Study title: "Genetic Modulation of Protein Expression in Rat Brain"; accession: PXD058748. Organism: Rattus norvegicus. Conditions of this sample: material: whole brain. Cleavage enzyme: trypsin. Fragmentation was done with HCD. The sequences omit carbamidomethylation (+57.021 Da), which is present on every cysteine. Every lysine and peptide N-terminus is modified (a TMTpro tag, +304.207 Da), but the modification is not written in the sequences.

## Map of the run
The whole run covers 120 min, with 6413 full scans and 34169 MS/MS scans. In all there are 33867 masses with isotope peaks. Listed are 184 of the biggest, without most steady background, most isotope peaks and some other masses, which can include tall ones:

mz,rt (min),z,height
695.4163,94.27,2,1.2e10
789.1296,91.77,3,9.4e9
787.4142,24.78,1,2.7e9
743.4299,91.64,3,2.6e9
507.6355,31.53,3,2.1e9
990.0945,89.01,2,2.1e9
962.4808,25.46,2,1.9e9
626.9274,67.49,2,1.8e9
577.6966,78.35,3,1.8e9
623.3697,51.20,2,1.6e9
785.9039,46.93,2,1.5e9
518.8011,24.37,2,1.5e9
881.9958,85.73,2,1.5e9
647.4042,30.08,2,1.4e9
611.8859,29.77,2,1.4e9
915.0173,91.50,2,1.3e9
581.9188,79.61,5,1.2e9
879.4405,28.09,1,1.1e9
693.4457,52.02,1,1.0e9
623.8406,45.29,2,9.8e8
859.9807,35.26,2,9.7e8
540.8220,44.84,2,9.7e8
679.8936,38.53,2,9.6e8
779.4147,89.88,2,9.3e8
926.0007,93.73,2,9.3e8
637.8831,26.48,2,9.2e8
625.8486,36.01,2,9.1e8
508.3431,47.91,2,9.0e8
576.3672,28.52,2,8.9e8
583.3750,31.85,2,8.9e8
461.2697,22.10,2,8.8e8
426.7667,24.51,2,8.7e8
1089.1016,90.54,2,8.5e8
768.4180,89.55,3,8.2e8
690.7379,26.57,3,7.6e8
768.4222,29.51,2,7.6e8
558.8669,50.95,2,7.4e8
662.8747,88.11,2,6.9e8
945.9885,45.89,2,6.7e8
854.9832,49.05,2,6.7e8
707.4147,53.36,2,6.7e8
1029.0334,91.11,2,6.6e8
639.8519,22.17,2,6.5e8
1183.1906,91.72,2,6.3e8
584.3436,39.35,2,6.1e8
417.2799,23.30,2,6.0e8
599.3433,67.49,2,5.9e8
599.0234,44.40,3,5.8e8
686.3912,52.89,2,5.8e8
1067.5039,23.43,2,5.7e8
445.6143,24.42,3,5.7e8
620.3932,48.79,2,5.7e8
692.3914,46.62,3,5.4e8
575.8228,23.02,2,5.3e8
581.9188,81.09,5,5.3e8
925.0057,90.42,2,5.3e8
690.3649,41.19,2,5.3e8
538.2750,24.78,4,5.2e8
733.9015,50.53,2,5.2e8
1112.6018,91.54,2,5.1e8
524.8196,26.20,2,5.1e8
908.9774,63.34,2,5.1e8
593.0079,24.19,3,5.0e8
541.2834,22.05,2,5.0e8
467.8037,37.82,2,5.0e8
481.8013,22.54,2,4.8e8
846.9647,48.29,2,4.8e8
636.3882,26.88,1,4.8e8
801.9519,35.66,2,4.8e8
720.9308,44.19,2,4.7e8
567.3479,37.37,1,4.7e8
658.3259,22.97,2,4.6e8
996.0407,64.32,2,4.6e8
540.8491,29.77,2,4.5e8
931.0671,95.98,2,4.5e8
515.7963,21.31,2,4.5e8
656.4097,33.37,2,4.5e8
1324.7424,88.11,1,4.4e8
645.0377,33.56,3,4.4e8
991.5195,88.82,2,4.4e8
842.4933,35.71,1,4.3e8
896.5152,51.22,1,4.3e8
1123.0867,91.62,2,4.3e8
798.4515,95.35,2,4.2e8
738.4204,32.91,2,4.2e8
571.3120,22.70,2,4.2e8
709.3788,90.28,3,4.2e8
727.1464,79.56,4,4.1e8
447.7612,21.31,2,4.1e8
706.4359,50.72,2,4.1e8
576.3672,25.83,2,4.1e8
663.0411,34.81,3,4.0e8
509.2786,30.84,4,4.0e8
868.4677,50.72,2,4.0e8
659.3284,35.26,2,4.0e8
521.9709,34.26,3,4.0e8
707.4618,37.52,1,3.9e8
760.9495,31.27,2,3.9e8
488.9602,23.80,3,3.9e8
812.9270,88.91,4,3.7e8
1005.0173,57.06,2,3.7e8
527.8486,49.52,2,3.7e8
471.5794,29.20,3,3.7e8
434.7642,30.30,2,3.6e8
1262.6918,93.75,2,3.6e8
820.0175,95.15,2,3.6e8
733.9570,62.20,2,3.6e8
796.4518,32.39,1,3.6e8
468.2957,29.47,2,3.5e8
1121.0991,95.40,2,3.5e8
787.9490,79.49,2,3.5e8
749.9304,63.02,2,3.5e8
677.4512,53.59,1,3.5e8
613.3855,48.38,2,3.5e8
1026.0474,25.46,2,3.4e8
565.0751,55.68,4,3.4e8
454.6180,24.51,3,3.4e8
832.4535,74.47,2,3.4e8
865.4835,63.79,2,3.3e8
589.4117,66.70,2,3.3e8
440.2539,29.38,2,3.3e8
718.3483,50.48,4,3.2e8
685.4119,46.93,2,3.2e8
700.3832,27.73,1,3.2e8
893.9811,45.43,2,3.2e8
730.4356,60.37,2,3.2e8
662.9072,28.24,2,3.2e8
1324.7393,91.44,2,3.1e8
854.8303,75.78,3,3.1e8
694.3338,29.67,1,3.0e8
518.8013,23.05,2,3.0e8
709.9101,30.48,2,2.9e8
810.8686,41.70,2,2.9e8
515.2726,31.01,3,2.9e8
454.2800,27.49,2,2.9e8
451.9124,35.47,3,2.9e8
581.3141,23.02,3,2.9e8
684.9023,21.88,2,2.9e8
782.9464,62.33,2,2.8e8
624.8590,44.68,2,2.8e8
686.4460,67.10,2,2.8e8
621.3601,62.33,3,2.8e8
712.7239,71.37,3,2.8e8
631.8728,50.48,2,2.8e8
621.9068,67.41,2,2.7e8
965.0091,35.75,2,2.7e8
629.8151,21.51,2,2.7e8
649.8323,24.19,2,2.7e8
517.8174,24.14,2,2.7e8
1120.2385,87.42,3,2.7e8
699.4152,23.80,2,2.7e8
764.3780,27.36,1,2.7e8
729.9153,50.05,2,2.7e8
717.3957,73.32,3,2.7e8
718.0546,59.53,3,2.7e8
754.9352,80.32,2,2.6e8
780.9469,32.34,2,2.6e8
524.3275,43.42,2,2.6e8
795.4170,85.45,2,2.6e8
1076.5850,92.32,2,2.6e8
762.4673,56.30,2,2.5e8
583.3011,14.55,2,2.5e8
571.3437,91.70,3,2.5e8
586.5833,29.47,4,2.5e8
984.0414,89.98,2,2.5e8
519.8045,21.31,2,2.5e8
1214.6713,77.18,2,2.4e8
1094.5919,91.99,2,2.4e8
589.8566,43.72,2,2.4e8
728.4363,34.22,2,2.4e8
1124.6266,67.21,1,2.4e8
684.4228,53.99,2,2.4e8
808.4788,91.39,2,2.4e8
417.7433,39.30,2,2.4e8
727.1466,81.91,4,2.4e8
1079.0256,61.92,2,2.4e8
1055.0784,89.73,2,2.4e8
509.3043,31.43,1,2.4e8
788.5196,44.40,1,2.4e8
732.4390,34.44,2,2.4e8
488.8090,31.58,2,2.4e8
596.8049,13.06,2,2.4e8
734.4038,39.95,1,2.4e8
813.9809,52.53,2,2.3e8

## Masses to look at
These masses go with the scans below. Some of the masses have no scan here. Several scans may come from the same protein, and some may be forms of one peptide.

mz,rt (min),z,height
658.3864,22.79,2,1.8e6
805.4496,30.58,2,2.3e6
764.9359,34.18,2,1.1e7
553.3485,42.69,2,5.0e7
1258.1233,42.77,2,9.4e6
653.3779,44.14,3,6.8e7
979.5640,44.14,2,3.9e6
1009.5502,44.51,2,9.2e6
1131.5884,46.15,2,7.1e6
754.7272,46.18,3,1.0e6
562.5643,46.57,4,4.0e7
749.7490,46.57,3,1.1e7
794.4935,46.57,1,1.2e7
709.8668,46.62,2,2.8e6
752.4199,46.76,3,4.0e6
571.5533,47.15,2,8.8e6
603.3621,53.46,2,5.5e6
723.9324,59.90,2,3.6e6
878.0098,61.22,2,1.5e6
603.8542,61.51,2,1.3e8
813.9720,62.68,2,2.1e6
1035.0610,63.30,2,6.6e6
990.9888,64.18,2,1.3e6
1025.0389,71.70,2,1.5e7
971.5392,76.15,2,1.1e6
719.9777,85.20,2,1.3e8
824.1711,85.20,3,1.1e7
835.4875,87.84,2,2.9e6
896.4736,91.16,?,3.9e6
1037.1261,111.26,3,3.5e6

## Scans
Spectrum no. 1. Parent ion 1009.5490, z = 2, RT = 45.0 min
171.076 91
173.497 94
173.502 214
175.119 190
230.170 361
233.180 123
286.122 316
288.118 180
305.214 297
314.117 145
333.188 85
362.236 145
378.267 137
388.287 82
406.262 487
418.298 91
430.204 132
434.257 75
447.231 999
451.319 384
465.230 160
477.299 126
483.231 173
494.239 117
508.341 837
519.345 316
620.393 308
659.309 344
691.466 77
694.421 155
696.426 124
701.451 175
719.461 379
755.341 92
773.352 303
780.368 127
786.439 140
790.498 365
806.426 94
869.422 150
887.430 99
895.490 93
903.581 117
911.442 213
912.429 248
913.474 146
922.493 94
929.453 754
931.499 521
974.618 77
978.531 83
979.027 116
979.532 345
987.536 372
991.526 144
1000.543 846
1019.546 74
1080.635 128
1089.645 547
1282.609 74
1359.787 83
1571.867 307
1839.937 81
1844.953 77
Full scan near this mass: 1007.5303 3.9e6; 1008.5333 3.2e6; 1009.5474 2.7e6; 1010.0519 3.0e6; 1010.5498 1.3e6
Suggested sequence: TITVALADGGRPDNTGR - very high
Source protein: Alanine--tRNA ligase, cytoplasmic (Aars1, P50475)
Fragment assignments: 175.119 is y1 | 305.214 is tag ion | 333.188 is y3 | 378.267 is a1 | 406.262 is b1 | 430.204 is y4-NH3 | 447.231 is y4 | 465.230 is y9^2+ | 483.231 is internal RPDN | 519.345 is b2 | 620.393 is b3 | 659.309 is y6 | 691.466 is a4 | 701.451 is b4-H2O | 719.461 is b4 | 786.439 is b13^2+ | 790.498 is b5 | 903.581 is b6 | 911.442 is y9-H2O | 912.429 is y9-NH3 | 922.493 is b16^2+ | 929.453 is y9 | 974.618 is b7 | 1000.543 is precursor-H2O^2+ | 1089.645 is b8 | 1282.609 is y13-NH3 | 1359.787 is b11 | 1571.867 is b13

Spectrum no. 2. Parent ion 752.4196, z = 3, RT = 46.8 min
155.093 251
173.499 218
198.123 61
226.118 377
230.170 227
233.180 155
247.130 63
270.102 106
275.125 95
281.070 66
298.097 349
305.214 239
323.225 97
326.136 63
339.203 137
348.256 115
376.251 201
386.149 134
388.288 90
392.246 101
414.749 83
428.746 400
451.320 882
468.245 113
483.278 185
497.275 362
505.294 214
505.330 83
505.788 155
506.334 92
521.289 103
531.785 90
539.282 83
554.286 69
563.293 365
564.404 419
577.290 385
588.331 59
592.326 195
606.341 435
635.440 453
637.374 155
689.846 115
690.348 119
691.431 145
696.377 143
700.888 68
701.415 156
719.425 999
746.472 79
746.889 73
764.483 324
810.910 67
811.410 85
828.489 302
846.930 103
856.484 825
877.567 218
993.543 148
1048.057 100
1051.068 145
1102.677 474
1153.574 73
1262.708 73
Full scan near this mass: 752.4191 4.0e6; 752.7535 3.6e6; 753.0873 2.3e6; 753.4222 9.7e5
Suggested sequence: AETLHHCPQLEALK - very high
Source protein: Huntingtin-associated protein 1 (Hap1, P54256)
Fragment assignments: 198.123 is internal PQ-CO | 226.118 is internal PQ | 247.130 is internal HH-CO | 270.102 is internal HC-CO | 275.125 is internal HH | 298.097 is internal HC | 305.214 is tag ion | 339.203 is internal PQL | 348.256 is a1 | 376.251 is b1 | 386.149 is internal CPQ | 428.746 is b5^2+ | 451.320 is y1 | 468.245 is internal PQLE | 497.275 is b6^2+ | 505.294 is b2 | 539.282 is internal PQLEA | 564.404 is y2 | 577.290 is b7^2+ | 588.331 is b3-H2O | 606.341 is b3 | 635.440 is y3 | 689.846 is b9^2+ | 690.348 is b9^2+ 13C | 691.431 is a4 | 701.415 is b4-H2O | 719.425 is b4 | 746.472 is y4-H2O | 764.483 is y4 | 810.910 is b11^2+ | 811.410 is b11^2+ 13C | 828.489 is a5 | 856.484 is b5 | 877.567 is y5 | 993.543 is b6 | 1102.677 is y7 | 1153.574 is b7 | 1262.708 is y8

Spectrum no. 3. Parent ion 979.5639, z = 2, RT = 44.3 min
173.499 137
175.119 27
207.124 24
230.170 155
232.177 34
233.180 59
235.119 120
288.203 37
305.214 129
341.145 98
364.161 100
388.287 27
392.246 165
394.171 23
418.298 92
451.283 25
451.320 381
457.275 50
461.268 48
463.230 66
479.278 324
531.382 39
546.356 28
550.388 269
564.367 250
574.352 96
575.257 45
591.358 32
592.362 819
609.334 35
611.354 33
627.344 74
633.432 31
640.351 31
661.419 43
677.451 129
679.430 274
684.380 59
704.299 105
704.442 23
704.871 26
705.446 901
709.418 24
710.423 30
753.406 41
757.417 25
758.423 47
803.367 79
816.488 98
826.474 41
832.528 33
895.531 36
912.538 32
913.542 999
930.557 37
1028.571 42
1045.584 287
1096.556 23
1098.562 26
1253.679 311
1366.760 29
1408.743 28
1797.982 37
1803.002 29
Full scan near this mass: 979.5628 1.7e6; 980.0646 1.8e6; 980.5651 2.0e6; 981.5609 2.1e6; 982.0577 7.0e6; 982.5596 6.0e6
Suggested sequence: SSIIPQDPHEVK - very high
Source protein: Dmx-like 2 (Dmxl2, F1M3W5)
Fragment assignments: 207.124 is internal PH-CO | 235.119 is internal PH | 305.214 is tag ion | 341.145 is internal PQD | 364.161 is internal PHE | 392.246 is b1 | 451.283 is a2 | 451.320 is y1 | 461.268 is b2-H2O | 463.230 is internal PHEV | 479.278 is b2 | 550.388 is y2 | 564.367 is a3 | 574.352 is b3-H2O | 575.257 is internal PQDPH | 592.362 is b3 | 627.344 is y8^2+ | 640.351 is b9^2+ | 661.419 is y3-H2O | 677.451 is a4 | 679.430 is y3 | 704.299 is internal PQDPHE | 704.871 is b10^2+ | 705.446 is b4 | 816.488 is y4 | 895.531 is y5-H2O | 912.538 is b6-H2O | 913.542 is y5 | 930.557 is b6 | 1028.571 is y6 | 1045.584 is b7 | 1253.679 is y8 | 1366.760 is y9 | 1408.743 is b10

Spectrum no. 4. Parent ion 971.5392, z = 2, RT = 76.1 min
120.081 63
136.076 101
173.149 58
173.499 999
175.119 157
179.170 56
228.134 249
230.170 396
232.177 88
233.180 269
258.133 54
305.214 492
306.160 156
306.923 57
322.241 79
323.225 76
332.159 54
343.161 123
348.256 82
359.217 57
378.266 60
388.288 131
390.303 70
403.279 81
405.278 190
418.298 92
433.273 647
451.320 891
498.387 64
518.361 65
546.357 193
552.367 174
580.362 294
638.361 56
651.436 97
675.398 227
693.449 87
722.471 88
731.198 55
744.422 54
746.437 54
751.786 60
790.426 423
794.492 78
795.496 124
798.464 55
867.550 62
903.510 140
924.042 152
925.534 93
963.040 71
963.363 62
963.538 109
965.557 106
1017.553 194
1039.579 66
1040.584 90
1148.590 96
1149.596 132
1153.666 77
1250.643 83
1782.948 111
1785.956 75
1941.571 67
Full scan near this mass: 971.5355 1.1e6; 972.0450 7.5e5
Suggested sequence: QIEDLNMTLEK - very high
Source protein: Cytospin-A (Specc1l, Q2KN99)
Fragment assignments: 305.214 is tag ion | 343.161 is internal DLN | 405.278 is a1 | 433.273 is b1 | 451.320 is y1 | 518.361 is a2 | 546.357 is b2 | 580.362 is y2 | 675.398 is b3 | 693.449 is y3 | 790.426 is b4 | 794.492 is y4 | 903.510 is b5 | 925.534 is y5 | 1017.553 is b6 | 1039.579 is y6 | 1148.590 is b7 | 1149.596 is b7 13C

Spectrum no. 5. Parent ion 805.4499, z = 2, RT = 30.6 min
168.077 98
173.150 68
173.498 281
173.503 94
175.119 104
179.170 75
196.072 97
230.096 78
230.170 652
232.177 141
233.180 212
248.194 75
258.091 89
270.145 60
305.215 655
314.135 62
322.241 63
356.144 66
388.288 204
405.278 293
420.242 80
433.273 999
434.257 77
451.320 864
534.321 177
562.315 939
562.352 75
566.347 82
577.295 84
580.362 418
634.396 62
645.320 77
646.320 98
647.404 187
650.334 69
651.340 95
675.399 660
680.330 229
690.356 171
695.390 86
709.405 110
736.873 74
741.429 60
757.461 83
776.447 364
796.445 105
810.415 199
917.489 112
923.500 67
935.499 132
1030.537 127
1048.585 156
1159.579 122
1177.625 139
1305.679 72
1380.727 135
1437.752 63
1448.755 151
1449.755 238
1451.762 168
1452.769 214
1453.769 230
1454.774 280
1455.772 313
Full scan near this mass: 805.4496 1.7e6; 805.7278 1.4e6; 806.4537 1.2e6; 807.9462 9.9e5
Suggested sequence: QELEPEEK - very high
Source protein: A-kinase anchoring protein 9 (Akap9, A0A0G2K548)
Fragment assignments: 305.215 is tag ion | 356.144 is internal EPE | 405.278 is a1 | 433.273 is b1 | 451.320 is y1 | 534.321 is a2 | 562.315 is b2 | 562.352 is y2-H2O | 580.362 is y2 | 647.404 is a3 | 675.399 is b3 | 709.405 is y3 | 796.445 is precursor-H2O^2+ | 917.489 is y5-H2O | 935.499 is y5 | 1030.537 is b6 | 1048.585 is y6 | 1159.579 is b7 | 1177.625 is y7

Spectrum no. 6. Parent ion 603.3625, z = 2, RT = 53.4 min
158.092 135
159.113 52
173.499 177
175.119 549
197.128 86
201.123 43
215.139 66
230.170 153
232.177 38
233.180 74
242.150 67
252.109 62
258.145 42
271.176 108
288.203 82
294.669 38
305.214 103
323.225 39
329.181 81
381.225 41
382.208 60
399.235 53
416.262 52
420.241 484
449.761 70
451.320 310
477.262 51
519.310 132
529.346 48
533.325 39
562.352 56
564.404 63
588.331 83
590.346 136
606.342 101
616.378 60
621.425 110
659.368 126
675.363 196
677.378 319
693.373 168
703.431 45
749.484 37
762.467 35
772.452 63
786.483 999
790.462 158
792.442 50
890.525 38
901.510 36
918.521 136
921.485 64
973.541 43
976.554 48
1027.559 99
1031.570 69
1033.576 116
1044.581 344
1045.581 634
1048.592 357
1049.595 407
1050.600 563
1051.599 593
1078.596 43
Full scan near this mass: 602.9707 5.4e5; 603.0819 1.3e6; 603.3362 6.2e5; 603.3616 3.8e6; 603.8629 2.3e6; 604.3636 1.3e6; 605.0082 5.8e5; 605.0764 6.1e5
Suggested sequence: DGLSLQLR - very high
Source protein: Ral GTPase-activating protein subunit alpha-1 (Ralgapa1, O55007)
Fragment assignments: 158.092 is y1-NH3 | 175.119 is y1 | 258.145 is internal GLS | 271.176 is y2-NH3 | 288.203 is y2 | 305.214 is tag ion | 329.181 is internal SLQ | 399.235 is y3-NH3 | 416.262 is y3 | 420.241 is b1 | 477.262 is b2 | 529.346 is y4 | 562.352 is a3 | 590.346 is b3 | 616.378 is y5 | 659.368 is b4-H2O | 677.378 is b4 | 762.467 is a5 | 772.452 is b5-H2O | 786.483 is y7 | 790.462 is b5 | 890.525 is a6 | 918.521 is b6

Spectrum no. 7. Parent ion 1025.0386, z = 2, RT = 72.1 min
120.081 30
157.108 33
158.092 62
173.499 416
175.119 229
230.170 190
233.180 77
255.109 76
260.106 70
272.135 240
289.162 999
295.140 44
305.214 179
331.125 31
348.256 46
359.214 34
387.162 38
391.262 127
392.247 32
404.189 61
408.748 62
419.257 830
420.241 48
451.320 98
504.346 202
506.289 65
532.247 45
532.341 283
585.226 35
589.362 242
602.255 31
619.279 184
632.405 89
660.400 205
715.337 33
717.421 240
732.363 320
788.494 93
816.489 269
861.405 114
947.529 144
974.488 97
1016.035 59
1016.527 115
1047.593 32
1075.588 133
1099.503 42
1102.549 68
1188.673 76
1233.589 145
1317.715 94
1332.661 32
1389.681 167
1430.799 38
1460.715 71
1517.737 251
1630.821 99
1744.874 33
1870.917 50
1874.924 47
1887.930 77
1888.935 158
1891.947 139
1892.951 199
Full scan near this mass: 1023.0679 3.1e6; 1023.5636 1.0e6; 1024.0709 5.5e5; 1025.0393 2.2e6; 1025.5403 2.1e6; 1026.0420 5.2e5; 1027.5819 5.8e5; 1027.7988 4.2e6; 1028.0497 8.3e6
Suggested sequence: NIGAGVMQIEISQDNR - very high
Source protein: Dmx-like 2 (Dmxl2, F1M3W5)
Fragment assignments: 157.108 is y1-H2O | 158.092 is y1-NH3 | 175.119 is y1 | 260.106 is internal MQ | 272.135 is y2-NH3 | 289.162 is y2 | 305.214 is tag ion | 331.125 is internal SQD | 387.162 is y3-NH3 | 391.262 is a1 | 404.189 is y3 | 419.257 is b1 | 504.346 is a2 | 532.247 is y4 | 532.341 is b2 | 589.362 is b3 | 602.255 is y5-NH3 | 619.279 is y5 | 632.405 is a4 | 660.400 is b4 | 715.337 is y6-NH3 | 717.421 is b5 | 732.363 is y6 | 788.494 is a6 | 816.489 is b6 | 861.405 is y7 | 947.529 is b7 | 974.488 is y8 | 1016.035 is precursor-H2O^2+ | 1016.527 is precursor-NH3^2+ | 1047.593 is a8 | 1075.588 is b8 | 1102.549 is y9 | 1188.673 is b9 | 1233.589 is y10 | 1317.715 is b10 | 1332.661 is y11 | 1389.681 is y12 | 1430.799 is b11 | 1460.715 is y13 | 1517.737 is y14 | 1630.821 is y15

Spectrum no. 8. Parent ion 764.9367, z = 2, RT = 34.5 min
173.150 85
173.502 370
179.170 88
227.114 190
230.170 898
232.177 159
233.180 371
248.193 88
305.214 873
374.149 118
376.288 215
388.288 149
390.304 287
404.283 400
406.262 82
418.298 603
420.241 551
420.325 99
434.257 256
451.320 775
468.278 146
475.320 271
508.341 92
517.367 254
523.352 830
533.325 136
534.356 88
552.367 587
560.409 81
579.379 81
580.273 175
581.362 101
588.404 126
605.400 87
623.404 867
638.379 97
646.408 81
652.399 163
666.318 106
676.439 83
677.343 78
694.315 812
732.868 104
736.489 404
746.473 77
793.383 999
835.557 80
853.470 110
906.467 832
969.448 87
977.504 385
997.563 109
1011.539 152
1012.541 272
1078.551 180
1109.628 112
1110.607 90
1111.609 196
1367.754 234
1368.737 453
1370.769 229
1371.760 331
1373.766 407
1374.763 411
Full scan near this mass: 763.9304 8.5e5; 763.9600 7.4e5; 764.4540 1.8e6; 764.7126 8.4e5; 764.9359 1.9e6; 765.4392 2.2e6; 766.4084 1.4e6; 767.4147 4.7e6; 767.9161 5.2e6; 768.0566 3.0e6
Suggested sequence: DCNVIATK - very high
Source protein: Similar to CG31653-PA, isoform CRA_a (Bltp3b, A6IFS5)
Fragment assignments: 305.214 is tag ion | 374.149 is internal CNV | 420.241 is b1 | 451.320 is y1 | 534.356 is y2-H2O | 552.367 is y2 | 580.273 is b2 | 605.400 is y3-H2O | 623.404 is y3 | 666.318 is a3 | 694.315 is b3 | 736.489 is y4 | 793.383 is b4 | 835.557 is y5 | 906.467 is b5 | 977.504 is b6 | 1078.551 is b7 | 1109.628 is y7

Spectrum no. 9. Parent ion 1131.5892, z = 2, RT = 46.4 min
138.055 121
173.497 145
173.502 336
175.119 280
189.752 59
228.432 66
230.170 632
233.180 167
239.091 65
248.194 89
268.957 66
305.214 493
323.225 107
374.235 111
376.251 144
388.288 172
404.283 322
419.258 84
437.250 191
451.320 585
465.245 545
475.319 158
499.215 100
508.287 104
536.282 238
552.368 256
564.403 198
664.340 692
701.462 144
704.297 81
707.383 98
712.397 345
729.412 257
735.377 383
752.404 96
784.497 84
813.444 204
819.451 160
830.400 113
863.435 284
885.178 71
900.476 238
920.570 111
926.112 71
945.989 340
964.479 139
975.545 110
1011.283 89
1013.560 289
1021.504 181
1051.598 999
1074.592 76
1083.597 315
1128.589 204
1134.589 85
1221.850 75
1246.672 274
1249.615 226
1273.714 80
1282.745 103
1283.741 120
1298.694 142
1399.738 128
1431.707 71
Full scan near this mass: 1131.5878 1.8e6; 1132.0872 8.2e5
Suggested sequence: CAQAQTGIDLSTCTK - very high
Source protein: Cell cycle and apoptosis regulator 2 (Ccar2, F1LM55)
Fragment assignments: 305.214 is tag ion | 437.250 is a1 | 451.320 is y1 | 465.245 is b1 | 508.287 is a2 | 536.282 is b2 | 552.368 is y2 | 664.340 is b3 | 707.383 is a4 | 712.397 is y3 | 735.377 is b4 | 813.444 is y4 | 863.435 is b5 | 900.476 is y5 | 964.479 is b6 | 1013.560 is y6 | 1021.504 is b7 | 1128.589 is y7 | 1134.589 is b8 | 1249.615 is b9 | 1298.694 is y9 | 1399.738 is y10

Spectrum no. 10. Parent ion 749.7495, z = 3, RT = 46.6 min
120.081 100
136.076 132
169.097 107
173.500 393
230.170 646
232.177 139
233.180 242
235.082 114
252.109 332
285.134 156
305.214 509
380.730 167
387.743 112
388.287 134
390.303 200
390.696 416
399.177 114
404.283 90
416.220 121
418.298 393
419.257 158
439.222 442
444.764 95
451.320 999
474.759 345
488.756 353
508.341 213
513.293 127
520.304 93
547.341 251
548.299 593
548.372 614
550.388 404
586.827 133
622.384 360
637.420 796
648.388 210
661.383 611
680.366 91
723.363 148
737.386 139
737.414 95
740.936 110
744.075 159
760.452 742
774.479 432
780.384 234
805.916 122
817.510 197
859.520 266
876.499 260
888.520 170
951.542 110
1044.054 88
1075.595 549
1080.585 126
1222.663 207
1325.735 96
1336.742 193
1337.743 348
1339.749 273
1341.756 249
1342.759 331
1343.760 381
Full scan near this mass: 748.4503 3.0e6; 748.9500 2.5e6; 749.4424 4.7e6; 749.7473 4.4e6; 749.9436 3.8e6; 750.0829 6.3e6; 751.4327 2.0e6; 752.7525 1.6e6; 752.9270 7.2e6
Suggested sequence: NEIVVTDFHNHSVK - very high
Source protein: RING-type E3 ubiquitin transferase (Trim3, G3V8D6)
Fragment assignments: 120.081 is imm(F) | 252.109 is internal HN | 285.134 is internal FH | 305.214 is tag ion | 387.743 is y4^2+ | 399.177 is internal FHN | 419.257 is b1 | 444.764 is y5^2+ | 451.320 is y1 | 513.293 is y6^2+ | 520.304 is a2 | 548.299 is b2 | 550.388 is y2 | 586.827 is y7^2+ | 637.420 is y3 | 661.383 is b3 | 680.366 is b9^2+ | 737.386 is b10^2+ | 744.075 is precursor-NH3^3+ | 760.452 is b4 | 774.479 is y4 | 805.916 is b11^2+ | 859.520 is b5 | 888.520 is y5 | 1075.595 is b7 | 1222.663 is b8

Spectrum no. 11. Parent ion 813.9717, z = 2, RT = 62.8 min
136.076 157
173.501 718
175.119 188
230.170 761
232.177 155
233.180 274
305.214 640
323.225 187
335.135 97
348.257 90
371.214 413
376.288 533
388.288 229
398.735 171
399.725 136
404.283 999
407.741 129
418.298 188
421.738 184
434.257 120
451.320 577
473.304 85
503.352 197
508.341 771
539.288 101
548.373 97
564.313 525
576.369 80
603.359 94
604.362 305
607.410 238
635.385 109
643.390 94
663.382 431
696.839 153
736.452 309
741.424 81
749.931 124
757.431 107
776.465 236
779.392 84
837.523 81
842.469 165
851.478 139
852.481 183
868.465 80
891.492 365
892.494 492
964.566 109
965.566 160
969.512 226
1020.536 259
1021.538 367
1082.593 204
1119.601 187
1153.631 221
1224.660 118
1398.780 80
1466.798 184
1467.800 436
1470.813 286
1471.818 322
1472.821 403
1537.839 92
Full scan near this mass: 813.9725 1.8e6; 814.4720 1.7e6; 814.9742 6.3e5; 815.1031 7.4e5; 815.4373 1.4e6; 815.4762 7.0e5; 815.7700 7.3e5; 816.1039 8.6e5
Suggested sequence: VCVIDEVGK - very high
Source protein: Nucleoside-triphosphatase, cancer-related (Ntpcr, A0A8I6GIM3)
Fragment assignments: 305.214 is tag ion | 376.288 is a1 | 404.283 is b1 | 451.320 is y1 | 508.341 is y2 | 564.313 is b2 | 607.410 is y3 | 635.385 is a3 | 663.382 is b3 | 736.452 is y4 | 776.465 is b4 | 851.478 is y5 | 891.492 is b5 | 964.566 is y6 | 1020.536 is b6 | 1119.601 is b7

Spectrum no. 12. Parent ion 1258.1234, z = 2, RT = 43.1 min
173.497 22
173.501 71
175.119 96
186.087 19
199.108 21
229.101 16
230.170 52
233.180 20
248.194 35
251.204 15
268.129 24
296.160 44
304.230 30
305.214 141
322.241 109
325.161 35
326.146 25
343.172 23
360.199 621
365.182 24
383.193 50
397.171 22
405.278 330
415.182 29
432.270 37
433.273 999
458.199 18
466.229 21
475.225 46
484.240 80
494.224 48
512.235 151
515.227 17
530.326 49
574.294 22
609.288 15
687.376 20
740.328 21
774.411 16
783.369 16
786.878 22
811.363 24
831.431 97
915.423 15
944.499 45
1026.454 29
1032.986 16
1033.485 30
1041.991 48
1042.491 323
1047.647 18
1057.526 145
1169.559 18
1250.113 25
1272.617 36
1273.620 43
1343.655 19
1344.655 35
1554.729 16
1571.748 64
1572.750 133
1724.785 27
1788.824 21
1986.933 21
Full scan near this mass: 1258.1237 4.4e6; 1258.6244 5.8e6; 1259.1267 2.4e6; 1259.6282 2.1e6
Suggested sequence: QPPTSEPMASQPEGSLVDGQR - very high
Source protein: Spectrin beta chain, non-erythrocytic 2 (Sptbn2, Q9QWN8)
Fragment assignments: 175.119 is y1 | 186.087 is internal GQ | 199.108 is internal PT | 229.101 is internal PM | 296.160 is internal PPT | 305.214 is tag ion | 343.172 is y3-NH3 | 360.199 is y3 | 383.193 is internal PPTS | 405.278 is a1 | 415.182 is internal PTSE | 433.273 is b1 | 458.199 is y4-NH3 | 475.225 is y4 | 484.240 is internal PEGSL | 512.235 is internal PPTSE | 515.227 is internal PMASQ | 530.326 is b2 | 574.294 is y5 | 609.288 is internal PPTSEP | 687.376 is y6 | 774.411 is y7 | 831.431 is y8 | 944.499 is b6 | 1032.986 is y20-H2O^2+ | 1033.485 is y20-NH3^2+ | 1041.991 is y20^2+ | 1057.526 is y10 | 1272.617 is y12 | 1273.620 is y12 13C | 1343.655 is y13 | 1554.729 is y15-NH3 | 1571.748 is y15

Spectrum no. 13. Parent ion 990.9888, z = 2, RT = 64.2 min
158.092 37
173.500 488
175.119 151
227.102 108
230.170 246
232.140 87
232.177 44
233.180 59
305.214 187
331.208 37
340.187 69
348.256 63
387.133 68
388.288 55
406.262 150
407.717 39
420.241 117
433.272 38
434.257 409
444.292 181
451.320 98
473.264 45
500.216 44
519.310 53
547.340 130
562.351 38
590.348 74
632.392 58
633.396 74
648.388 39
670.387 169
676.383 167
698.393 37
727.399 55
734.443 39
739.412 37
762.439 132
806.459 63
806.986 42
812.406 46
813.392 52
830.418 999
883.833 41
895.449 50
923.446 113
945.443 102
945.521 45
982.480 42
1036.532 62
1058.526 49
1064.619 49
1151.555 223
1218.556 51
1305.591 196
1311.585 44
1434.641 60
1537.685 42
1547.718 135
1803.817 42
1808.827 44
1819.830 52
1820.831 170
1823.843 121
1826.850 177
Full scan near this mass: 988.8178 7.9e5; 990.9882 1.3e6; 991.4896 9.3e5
Suggested sequence: ELESCIDCPELVGR - very high
Source protein: Guanine nucleotide exchange factor DBS (Mcf2l, Q63406)
Fragment assignments: 158.092 is y1-NH3 | 175.119 is y1 | 227.102 is internal PE | 232.140 is y2 | 305.214 is tag ion | 331.208 is y3 | 340.187 is internal PEL | 387.133 is internal CPE | 406.262 is a1 | 434.257 is b1 | 444.292 is y4 | 500.216 is internal CPEL | 547.340 is b2 | 648.388 is a3 | 670.387 is y6 | 676.383 is b3 | 812.406 is y7-H2O | 813.392 is y7-NH3 | 830.418 is y7 | 895.449 is a5 | 923.446 is b5 | 945.443 is y8 | 982.480 is precursor-NH3^2+ | 1036.532 is b6 | 1058.526 is y9 | 1151.555 is b7 | 1218.556 is y10 | 1305.591 is y11 | 1311.585 is b8 | 1434.641 is y12 | 1537.685 is b10 | 1547.718 is y13

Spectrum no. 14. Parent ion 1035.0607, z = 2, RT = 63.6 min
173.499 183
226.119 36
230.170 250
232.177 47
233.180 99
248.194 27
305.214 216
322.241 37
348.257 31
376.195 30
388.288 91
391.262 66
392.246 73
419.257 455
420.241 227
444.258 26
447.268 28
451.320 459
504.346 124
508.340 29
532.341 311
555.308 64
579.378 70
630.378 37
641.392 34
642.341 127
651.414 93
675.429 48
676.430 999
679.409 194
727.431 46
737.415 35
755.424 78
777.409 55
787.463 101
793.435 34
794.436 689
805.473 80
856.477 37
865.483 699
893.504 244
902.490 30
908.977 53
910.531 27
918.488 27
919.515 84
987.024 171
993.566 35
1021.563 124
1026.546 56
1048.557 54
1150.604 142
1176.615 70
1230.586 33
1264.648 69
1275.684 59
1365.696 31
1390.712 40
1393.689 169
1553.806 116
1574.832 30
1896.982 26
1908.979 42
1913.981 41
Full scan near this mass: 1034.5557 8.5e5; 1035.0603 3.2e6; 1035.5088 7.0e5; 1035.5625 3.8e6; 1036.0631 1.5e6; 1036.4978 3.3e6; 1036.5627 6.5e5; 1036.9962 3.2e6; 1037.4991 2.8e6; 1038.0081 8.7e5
Suggested sequence: NLFDVQENEPQK - very high
Source protein: Voltage-dependent calcium channel subunit alpha-2/delta-2 (Cacna2d2, Q8CFG6)
Fragment assignments: 226.119 is internal PQ | 305.214 is tag ion | 391.262 is a1 | 419.257 is b1 | 451.320 is y1 | 504.346 is a2 | 532.341 is b2 | 579.378 is y2 | 651.414 is a3 | 676.430 is y3 | 679.409 is b3 | 777.409 is b4-NH3 | 787.463 is y4-H2O | 794.436 is b4 | 805.473 is y4 | 893.504 is b5 | 902.490 is y5-NH3 | 919.515 is y5 | 993.566 is a6 | 1021.563 is b6 | 1026.546 is precursor-NH3^2+ | 1048.557 is y6 | 1150.604 is b7 | 1176.615 is y7 | 1264.648 is b8 | 1275.684 is y8 | 1365.696 is a9 | 1390.712 is y9 | 1393.689 is b9

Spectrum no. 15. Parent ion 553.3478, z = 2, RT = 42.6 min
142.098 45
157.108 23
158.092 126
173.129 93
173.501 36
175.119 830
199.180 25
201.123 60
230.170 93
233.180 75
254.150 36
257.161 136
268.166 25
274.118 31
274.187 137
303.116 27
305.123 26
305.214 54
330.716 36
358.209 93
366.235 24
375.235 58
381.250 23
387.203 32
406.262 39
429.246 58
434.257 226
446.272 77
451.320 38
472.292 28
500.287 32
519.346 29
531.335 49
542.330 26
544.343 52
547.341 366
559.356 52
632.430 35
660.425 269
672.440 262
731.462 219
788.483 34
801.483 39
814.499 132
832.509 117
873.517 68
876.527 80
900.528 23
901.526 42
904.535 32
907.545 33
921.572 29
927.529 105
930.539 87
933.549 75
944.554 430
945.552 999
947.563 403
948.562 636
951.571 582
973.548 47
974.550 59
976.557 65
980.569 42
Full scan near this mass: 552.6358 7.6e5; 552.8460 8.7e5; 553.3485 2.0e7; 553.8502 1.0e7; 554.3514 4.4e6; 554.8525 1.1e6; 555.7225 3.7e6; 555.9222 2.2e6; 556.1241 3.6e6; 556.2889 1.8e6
Suggested sequence: ELIATVR - very high
Source protein: Flotillin-2 (Flot2, Q9Z2S9)
Fragment assignments: 157.108 is y1-H2O | 158.092 is y1-NH3 | 173.129 is internal TV-CO | 175.119 is y1 | 201.123 is internal TV | 257.161 is y2-NH3 | 274.187 is y2 | 305.214 is tag ion | 358.209 is y3-NH3 | 375.235 is y3 | 406.262 is a1 | 429.246 is y4-NH3 | 434.257 is b1 | 446.272 is y4 | 519.346 is a2 | 542.330 is y5-NH3 | 544.343 is precursor-H2O^2+ | 547.341 is b2 | 559.356 is y5 | 632.430 is a3 | 660.425 is b3 | 672.440 is y6 | 731.462 is b4 | 814.499 is b5-H2O | 832.509 is b5

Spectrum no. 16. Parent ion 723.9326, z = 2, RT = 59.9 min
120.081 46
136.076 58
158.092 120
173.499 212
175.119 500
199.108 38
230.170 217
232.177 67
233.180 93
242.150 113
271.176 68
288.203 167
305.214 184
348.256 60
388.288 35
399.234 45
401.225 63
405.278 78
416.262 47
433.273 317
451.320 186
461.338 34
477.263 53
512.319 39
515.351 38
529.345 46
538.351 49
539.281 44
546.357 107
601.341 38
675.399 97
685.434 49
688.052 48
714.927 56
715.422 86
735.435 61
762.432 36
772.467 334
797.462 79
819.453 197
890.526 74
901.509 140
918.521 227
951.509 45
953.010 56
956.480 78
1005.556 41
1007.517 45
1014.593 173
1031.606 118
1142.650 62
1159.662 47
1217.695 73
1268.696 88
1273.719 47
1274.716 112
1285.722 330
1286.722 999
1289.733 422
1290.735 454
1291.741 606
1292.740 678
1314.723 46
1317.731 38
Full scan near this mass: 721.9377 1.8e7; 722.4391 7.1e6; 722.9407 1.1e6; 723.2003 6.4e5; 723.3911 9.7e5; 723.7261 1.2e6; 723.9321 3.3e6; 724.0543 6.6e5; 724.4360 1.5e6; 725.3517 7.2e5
Suggested sequence: QLESGVLQIR - very high
Source protein: Roundabout homolog 1 (Robo1, O55005)
Fragment assignments: 158.092 is y1-NH3 | 175.119 is y1 | 271.176 is y2-NH3 | 288.203 is y2 | 305.214 is tag ion | 399.234 is y3-NH3 | 405.278 is a1 | 416.262 is y3 | 433.273 is b1 | 512.319 is y4-NH3 | 529.345 is y4 | 546.357 is b2 | 675.399 is b3 | 685.434 is y6 | 714.927 is precursor-H2O^2+ | 715.422 is precursor-NH3^2+ | 762.432 is b4 | 772.467 is y7 | 819.453 is b5 | 890.526 is a6 | 901.509 is y8 | 918.521 is b6 | 1014.593 is y9 | 1031.606 is b7 | 1159.662 is b8

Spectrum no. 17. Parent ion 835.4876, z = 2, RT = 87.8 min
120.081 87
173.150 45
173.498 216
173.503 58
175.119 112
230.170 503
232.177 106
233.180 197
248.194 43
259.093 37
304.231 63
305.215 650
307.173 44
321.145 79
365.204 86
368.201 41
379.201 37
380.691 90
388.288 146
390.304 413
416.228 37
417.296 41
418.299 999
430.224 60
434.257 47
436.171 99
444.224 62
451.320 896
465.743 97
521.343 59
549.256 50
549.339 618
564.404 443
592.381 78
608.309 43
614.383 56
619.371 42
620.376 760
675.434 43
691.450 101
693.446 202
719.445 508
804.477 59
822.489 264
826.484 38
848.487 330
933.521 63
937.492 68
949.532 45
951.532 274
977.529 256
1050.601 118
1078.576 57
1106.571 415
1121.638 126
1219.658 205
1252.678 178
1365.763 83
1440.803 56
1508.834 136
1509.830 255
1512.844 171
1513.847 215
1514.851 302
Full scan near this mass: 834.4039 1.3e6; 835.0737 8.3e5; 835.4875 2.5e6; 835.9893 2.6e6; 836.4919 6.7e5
Suggested sequence: LMAVEEELK - very high
Source protein: RAS protein activator like 2 (Rasal2, A0A8I6ABU3)
Fragment assignments: 259.093 is internal EE | 305.215 is tag ion | 390.304 is a1 | 418.299 is b1 | 451.320 is y1 | 521.343 is a2 | 549.339 is b2 | 564.404 is y2 | 592.381 is a3 | 620.376 is b3 | 675.434 is y3-H2O | 691.450 is a4 | 693.446 is y3 | 719.445 is b4 | 804.477 is y4-H2O | 822.489 is y4 | 826.484 is precursor-H2O^2+ | 848.487 is b5 | 933.521 is y5-H2O | 949.532 is a6 | 951.532 is y5 | 977.529 is b6 | 1050.601 is y6 | 1078.576 is a7 | 1106.571 is b7 | 1121.638 is y7 | 1219.658 is b8 | 1252.678 is y8

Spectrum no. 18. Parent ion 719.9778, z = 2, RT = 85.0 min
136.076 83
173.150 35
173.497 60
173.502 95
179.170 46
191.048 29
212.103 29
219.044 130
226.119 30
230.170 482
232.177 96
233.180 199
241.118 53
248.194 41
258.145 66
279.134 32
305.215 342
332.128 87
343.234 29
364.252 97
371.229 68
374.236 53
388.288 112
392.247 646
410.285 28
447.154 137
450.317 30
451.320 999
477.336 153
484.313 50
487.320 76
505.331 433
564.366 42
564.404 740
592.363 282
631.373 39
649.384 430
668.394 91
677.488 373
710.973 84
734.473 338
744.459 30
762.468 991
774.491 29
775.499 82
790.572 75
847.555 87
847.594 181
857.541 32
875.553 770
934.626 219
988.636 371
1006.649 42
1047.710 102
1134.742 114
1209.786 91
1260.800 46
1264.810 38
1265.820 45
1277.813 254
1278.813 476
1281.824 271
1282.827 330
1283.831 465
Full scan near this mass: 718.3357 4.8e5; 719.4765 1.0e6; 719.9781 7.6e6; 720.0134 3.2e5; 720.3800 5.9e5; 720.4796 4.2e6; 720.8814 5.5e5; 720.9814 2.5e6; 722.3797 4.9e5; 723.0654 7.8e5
Suggested sequence: SLSGLILK - very high
Source protein: Transportin 2 (Tnpo2, D3ZER6)
Fragment assignments: 258.145 is internal LSG | 305.215 is tag ion | 364.252 is a1 | 371.229 is internal LSGL | 392.247 is b1 | 451.320 is y1 | 477.336 is a2 | 487.320 is b2-H2O | 505.331 is b2 | 564.366 is a3 | 564.404 is y2 | 592.363 is b3 | 631.373 is b4-H2O | 649.384 is b4 | 677.488 is y3 | 710.973 is precursor-H2O^2+ | 734.473 is a5 | 744.459 is b5-H2O | 762.468 is b5 | 790.572 is y4 | 847.555 is a6 | 847.594 is y5 | 857.541 is b6-H2O | 875.553 is b6 | 934.626 is y6 | 988.636 is b7 | 1047.710 is y7

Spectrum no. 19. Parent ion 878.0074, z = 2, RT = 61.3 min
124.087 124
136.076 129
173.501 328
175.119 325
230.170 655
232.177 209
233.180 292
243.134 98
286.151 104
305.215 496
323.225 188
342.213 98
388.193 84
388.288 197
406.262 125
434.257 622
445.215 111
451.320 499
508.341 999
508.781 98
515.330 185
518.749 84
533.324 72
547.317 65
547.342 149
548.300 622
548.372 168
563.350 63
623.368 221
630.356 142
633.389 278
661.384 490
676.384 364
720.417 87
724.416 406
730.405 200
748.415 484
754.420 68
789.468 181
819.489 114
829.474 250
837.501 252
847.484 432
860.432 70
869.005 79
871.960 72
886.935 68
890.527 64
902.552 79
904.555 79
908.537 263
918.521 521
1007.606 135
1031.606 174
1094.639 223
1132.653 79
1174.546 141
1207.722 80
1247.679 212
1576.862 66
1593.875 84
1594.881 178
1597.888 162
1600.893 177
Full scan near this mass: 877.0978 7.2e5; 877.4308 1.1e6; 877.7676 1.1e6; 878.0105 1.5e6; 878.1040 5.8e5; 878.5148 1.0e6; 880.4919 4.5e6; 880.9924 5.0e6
Suggested sequence: ENISVALTDGK - very high
Source protein: non-specific serine/threonine protein kinase (Bmp2k, A0A8I6GK59)
Fragment assignments: 305.215 is tag ion | 406.262 is a1 | 434.257 is b1 | 451.320 is y1 | 508.341 is y2 | 548.300 is b2 | 623.368 is y3 | 633.389 is a3 | 661.384 is b3 | 720.417 is a4 | 724.416 is y4 | 730.405 is b4-H2O | 748.415 is b4 | 819.489 is y5-H2O | 829.474 is b5-H2O | 837.501 is y5 | 847.484 is b5 | 869.005 is precursor-H2O^2+ | 890.527 is y6-H2O | 908.537 is y6 | 918.521 is b6 | 1007.606 is y7 | 1031.606 is b7 | 1094.639 is y8 | 1132.653 is b8 | 1207.722 is y9 | 1247.679 is b9
Probably co-isolated: EIELLCQEHGQENDDLVQR, charge 3, m/z 877.10; its peaks: 175.119 is y1 | 515.330 is y4 | 547.342 is b2 | 630.356 is y5 | 676.384 is b3 | 789.468 is b4 | 902.552 is b5

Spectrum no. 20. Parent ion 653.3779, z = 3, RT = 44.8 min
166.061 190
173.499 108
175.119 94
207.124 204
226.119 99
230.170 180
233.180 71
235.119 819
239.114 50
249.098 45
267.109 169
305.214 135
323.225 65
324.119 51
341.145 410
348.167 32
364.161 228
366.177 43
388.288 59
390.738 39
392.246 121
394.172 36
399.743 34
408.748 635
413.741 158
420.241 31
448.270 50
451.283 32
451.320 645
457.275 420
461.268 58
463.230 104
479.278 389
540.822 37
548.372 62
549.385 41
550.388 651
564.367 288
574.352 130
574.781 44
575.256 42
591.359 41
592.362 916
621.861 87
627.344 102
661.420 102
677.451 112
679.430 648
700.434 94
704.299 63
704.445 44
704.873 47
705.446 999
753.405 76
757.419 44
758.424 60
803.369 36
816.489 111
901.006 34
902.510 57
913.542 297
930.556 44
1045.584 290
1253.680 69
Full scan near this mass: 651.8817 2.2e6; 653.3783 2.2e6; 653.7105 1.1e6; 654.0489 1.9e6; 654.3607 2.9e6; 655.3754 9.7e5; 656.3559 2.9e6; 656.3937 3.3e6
Same neutral mass as scan 3, at another charge and at about the same time. The peaks in common include scan 3's b10^2+, y1, y2, y3, y4, y5, y8 and y8^2+.
Suggested sequence: SSIIPQDPHEVK - very high
Source protein: Dmx-like 2 (Dmxl2, F1M3W5)
Fragment assignments: 207.124 is internal PH-CO | 226.119 is internal PQ | 235.119 is internal PH | 239.114 is internal HE-CO | 249.098 is internal HE-H2O | 267.109 is internal HE | 305.214 is tag ion | 341.145 is internal PQD | 348.167 is internal HEV-H2O | 364.161 is internal PHE | 366.177 is internal HEV | 392.246 is b1 | 399.743 is y4-H2O^2+ | 408.748 is y4^2+ | 448.270 is y5-H2O^2+ | 451.283 is a2 | 451.320 is y1 | 457.275 is y5^2+ | 461.268 is b2-H2O | 463.230 is internal PHEV | 479.278 is b2 | 550.388 is y2 | 564.367 is a3 | 574.352 is b3-H2O | 575.256 is internal PQDPH | 592.362 is b3 | 627.344 is y8^2+ | 661.420 is y3-H2O | 677.451 is a4 | 679.430 is y3 | 704.299 is internal PQDPHE | 704.873 is b10^2+ | 705.446 is b4 | 816.489 is y4 | 913.542 is y5 | 930.556 is b6 | 1045.584 is b7 | 1253.680 is y8

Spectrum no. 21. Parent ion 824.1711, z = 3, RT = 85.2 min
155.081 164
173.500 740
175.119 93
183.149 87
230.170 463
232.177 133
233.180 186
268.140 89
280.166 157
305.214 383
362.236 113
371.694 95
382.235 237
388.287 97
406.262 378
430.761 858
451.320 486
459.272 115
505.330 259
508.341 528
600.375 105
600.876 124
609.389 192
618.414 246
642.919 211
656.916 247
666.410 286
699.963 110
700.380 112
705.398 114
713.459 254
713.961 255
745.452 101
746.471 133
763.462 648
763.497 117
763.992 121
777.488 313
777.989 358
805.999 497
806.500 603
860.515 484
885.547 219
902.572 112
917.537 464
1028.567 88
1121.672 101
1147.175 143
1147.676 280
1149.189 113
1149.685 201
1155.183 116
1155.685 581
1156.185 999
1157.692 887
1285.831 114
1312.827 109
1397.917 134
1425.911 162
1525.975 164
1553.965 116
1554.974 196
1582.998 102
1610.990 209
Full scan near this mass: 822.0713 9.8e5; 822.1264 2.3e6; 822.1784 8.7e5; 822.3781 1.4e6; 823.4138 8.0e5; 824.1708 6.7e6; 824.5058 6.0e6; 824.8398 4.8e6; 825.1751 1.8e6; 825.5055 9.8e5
Suggested sequence: TVLQRPLSLIQGPPGTGK - very high
Source protein: Regulator of nonsense transcripts 1 (Upf1, A0A0U1RS25)
Fragment assignments: 155.081 is internal GP | 305.214 is tag ion | 382.235 is y5^2+ | 406.262 is b1 | 430.761 is y6^2+ | 451.320 is y1 | 459.272 is y7^2+ | 505.330 is b2 | 508.341 is y2 | 600.375 is b8^2+ | 600.876 is b8^2+ 13C | 609.389 is y3 | 618.414 is b3 | 656.916 is b9^2+ | 666.410 is y4 | 713.459 is b10^2+ | 713.961 is b10^2+ 13C | 745.452 is y5-H2O | 746.471 is b4 | 763.462 is y5 | 777.488 is b11^2+ | 777.989 is b11^2+ 13C | 805.999 is b12^2+ | 806.500 is b12^2+ 13C | 860.515 is y6 | 885.547 is b5-NH3 | 902.572 is b5 | 917.537 is y7 | 1028.567 is y8-NH3 | 1312.827 is b9 | 1397.917 is a10 | 1425.911 is b10 | 1525.975 is a11 | 1553.965 is b11 | 1554.974 is b11 13C | 1582.998 is a12 | 1610.990 is b12

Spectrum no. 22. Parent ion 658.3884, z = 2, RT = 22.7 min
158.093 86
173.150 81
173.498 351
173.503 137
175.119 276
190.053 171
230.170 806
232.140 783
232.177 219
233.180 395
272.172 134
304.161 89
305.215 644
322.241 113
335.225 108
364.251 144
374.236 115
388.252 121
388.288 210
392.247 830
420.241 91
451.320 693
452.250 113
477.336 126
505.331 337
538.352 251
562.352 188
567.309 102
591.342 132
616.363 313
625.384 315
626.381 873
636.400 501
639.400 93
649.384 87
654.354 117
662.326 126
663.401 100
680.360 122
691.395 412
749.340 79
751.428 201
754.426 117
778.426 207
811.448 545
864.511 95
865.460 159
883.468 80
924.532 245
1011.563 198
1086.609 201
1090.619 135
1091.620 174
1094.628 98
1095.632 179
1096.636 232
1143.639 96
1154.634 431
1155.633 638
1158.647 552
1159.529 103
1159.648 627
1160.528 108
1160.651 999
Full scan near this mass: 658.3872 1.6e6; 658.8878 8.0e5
Suggested sequence: SIGESSK - high or SLGESSK - very low
Mass alone cannot separate the I and L versions.
Source protein: Talin 2 (Tln2, D3ZA84)
Fragment assignments (first sequence): 305.215 is tag ion | 364.251 is a1 | 392.247 is b1 | 451.320 is y1 | 477.336 is a2 | 505.331 is b2 | 538.352 is y2 | 562.352 is b3 | 625.384 is y3 | 649.384 is precursor-H2O^2+ | 663.401 is a4 | 691.395 is b4 | 754.426 is y4 | 778.426 is b5 | 811.448 is y5 | 865.460 is b6 | 924.532 is y6

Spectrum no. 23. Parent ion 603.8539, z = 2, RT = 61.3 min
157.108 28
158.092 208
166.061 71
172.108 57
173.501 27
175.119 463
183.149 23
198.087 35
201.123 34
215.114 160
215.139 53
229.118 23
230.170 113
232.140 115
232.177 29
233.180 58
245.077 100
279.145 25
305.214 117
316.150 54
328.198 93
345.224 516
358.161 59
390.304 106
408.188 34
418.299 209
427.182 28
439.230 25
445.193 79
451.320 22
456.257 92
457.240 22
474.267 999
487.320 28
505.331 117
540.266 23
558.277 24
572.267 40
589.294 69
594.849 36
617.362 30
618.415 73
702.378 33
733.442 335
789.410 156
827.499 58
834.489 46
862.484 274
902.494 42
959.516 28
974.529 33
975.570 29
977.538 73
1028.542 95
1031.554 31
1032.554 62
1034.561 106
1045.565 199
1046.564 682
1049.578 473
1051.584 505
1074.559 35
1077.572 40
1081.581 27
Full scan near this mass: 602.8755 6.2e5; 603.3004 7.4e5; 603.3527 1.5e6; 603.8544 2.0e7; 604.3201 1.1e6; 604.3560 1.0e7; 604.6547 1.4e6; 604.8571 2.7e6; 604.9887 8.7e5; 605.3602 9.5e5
Suggested sequence: LSLDELGR - very high
Source protein: Sodium/potassium-transporting ATPase subunit alpha-2 (Atp1a2, P06686)
Fragment assignments: 157.108 is y1-H2O | 158.092 is y1-NH3 | 175.119 is y1 | 201.123 is internal SL | 215.114 is y2-NH3 | 229.118 is internal LD | 232.140 is y2 | 245.077 is internal DE | 305.214 is tag ion | 316.150 is internal SLD | 328.198 is y3-NH3 | 345.224 is y3 | 358.161 is internal LDE | 390.304 is a1 | 418.299 is b1 | 445.193 is internal SLDE | 456.257 is y4-H2O | 457.240 is y4-NH3 | 474.267 is y4 | 487.320 is b2-H2O | 505.331 is b2 | 572.267 is y5-NH3 | 589.294 is y5 | 594.849 is precursor-H2O^2+ | 618.415 is b3 | 702.378 is y6 | 733.442 is b4 | 789.410 is y7 | 834.489 is a5 | 862.484 is b5 | 975.570 is b6

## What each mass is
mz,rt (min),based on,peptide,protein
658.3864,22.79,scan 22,SIGESSK,Tln2
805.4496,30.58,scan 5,QELEPEEK,Akap9
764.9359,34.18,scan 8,DCNVIATK,Bltp3b
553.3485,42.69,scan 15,ELIATVR,Flot2
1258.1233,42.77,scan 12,QPPTSEPMASQPEGSLVDGQR,Sptbn2
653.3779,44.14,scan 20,SSIIPQDPHEVK,Dmxl2
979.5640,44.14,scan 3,SSIIPQDPHEVK,Dmxl2
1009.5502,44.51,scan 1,TITVALADGGRPDNTGR,Aars1
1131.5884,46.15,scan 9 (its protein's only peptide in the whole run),CAQAQTGIDLSTCTK,Ccar2 (rests on one peptide)
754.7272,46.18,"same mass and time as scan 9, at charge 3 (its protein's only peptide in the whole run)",CAQAQTGIDLSTCTK,Ccar2 (rests on one peptide)
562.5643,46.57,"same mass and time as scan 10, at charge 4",NEIVVTDFHNHSVK,Trim3
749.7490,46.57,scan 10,NEIVVTDFHNHSVK,Trim3
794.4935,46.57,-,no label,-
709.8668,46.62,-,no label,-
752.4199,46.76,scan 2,AETLHHCPQLEALK,Hap1
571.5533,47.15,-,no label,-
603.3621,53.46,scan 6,DGLSLQLR,Ralgapa1
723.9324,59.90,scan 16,QLESGVLQIR,Robo1
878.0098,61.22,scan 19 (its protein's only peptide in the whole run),ENISVALTDGK,Bmp2k (rests on one peptide)
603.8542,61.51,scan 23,LSLDELGR,Atp1a2
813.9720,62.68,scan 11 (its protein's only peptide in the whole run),VCVIDEVGK,Ntpcr (rests on one peptide)
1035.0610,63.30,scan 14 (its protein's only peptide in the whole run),NLFDVQENEPQK,Cacna2d2 (rests on one peptide)
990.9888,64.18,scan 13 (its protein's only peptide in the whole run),ELESCIDCPELVGR,Mcf2l (rests on one peptide)
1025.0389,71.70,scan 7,NIGAGVMQIEISQDNR,Dmxl2
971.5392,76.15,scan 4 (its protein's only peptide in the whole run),QIEDLNMTLEK,Specc1l (rests on one peptide)
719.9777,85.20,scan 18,SLSGLILK,Tnpo2
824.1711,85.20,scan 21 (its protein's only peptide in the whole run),TVLQRPLSLIQGPPGTGK,Upf1 (rests on one peptide)
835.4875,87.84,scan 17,LMAVEEELK,Rasal2
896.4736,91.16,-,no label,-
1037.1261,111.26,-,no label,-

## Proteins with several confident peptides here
- Scans 3, 7 and 20: 2 peptides of Dmx-like 2 (Dmxl2, F1M3W5). These scans cover residues 205-216 and 3012-3027 of its 3056 residues.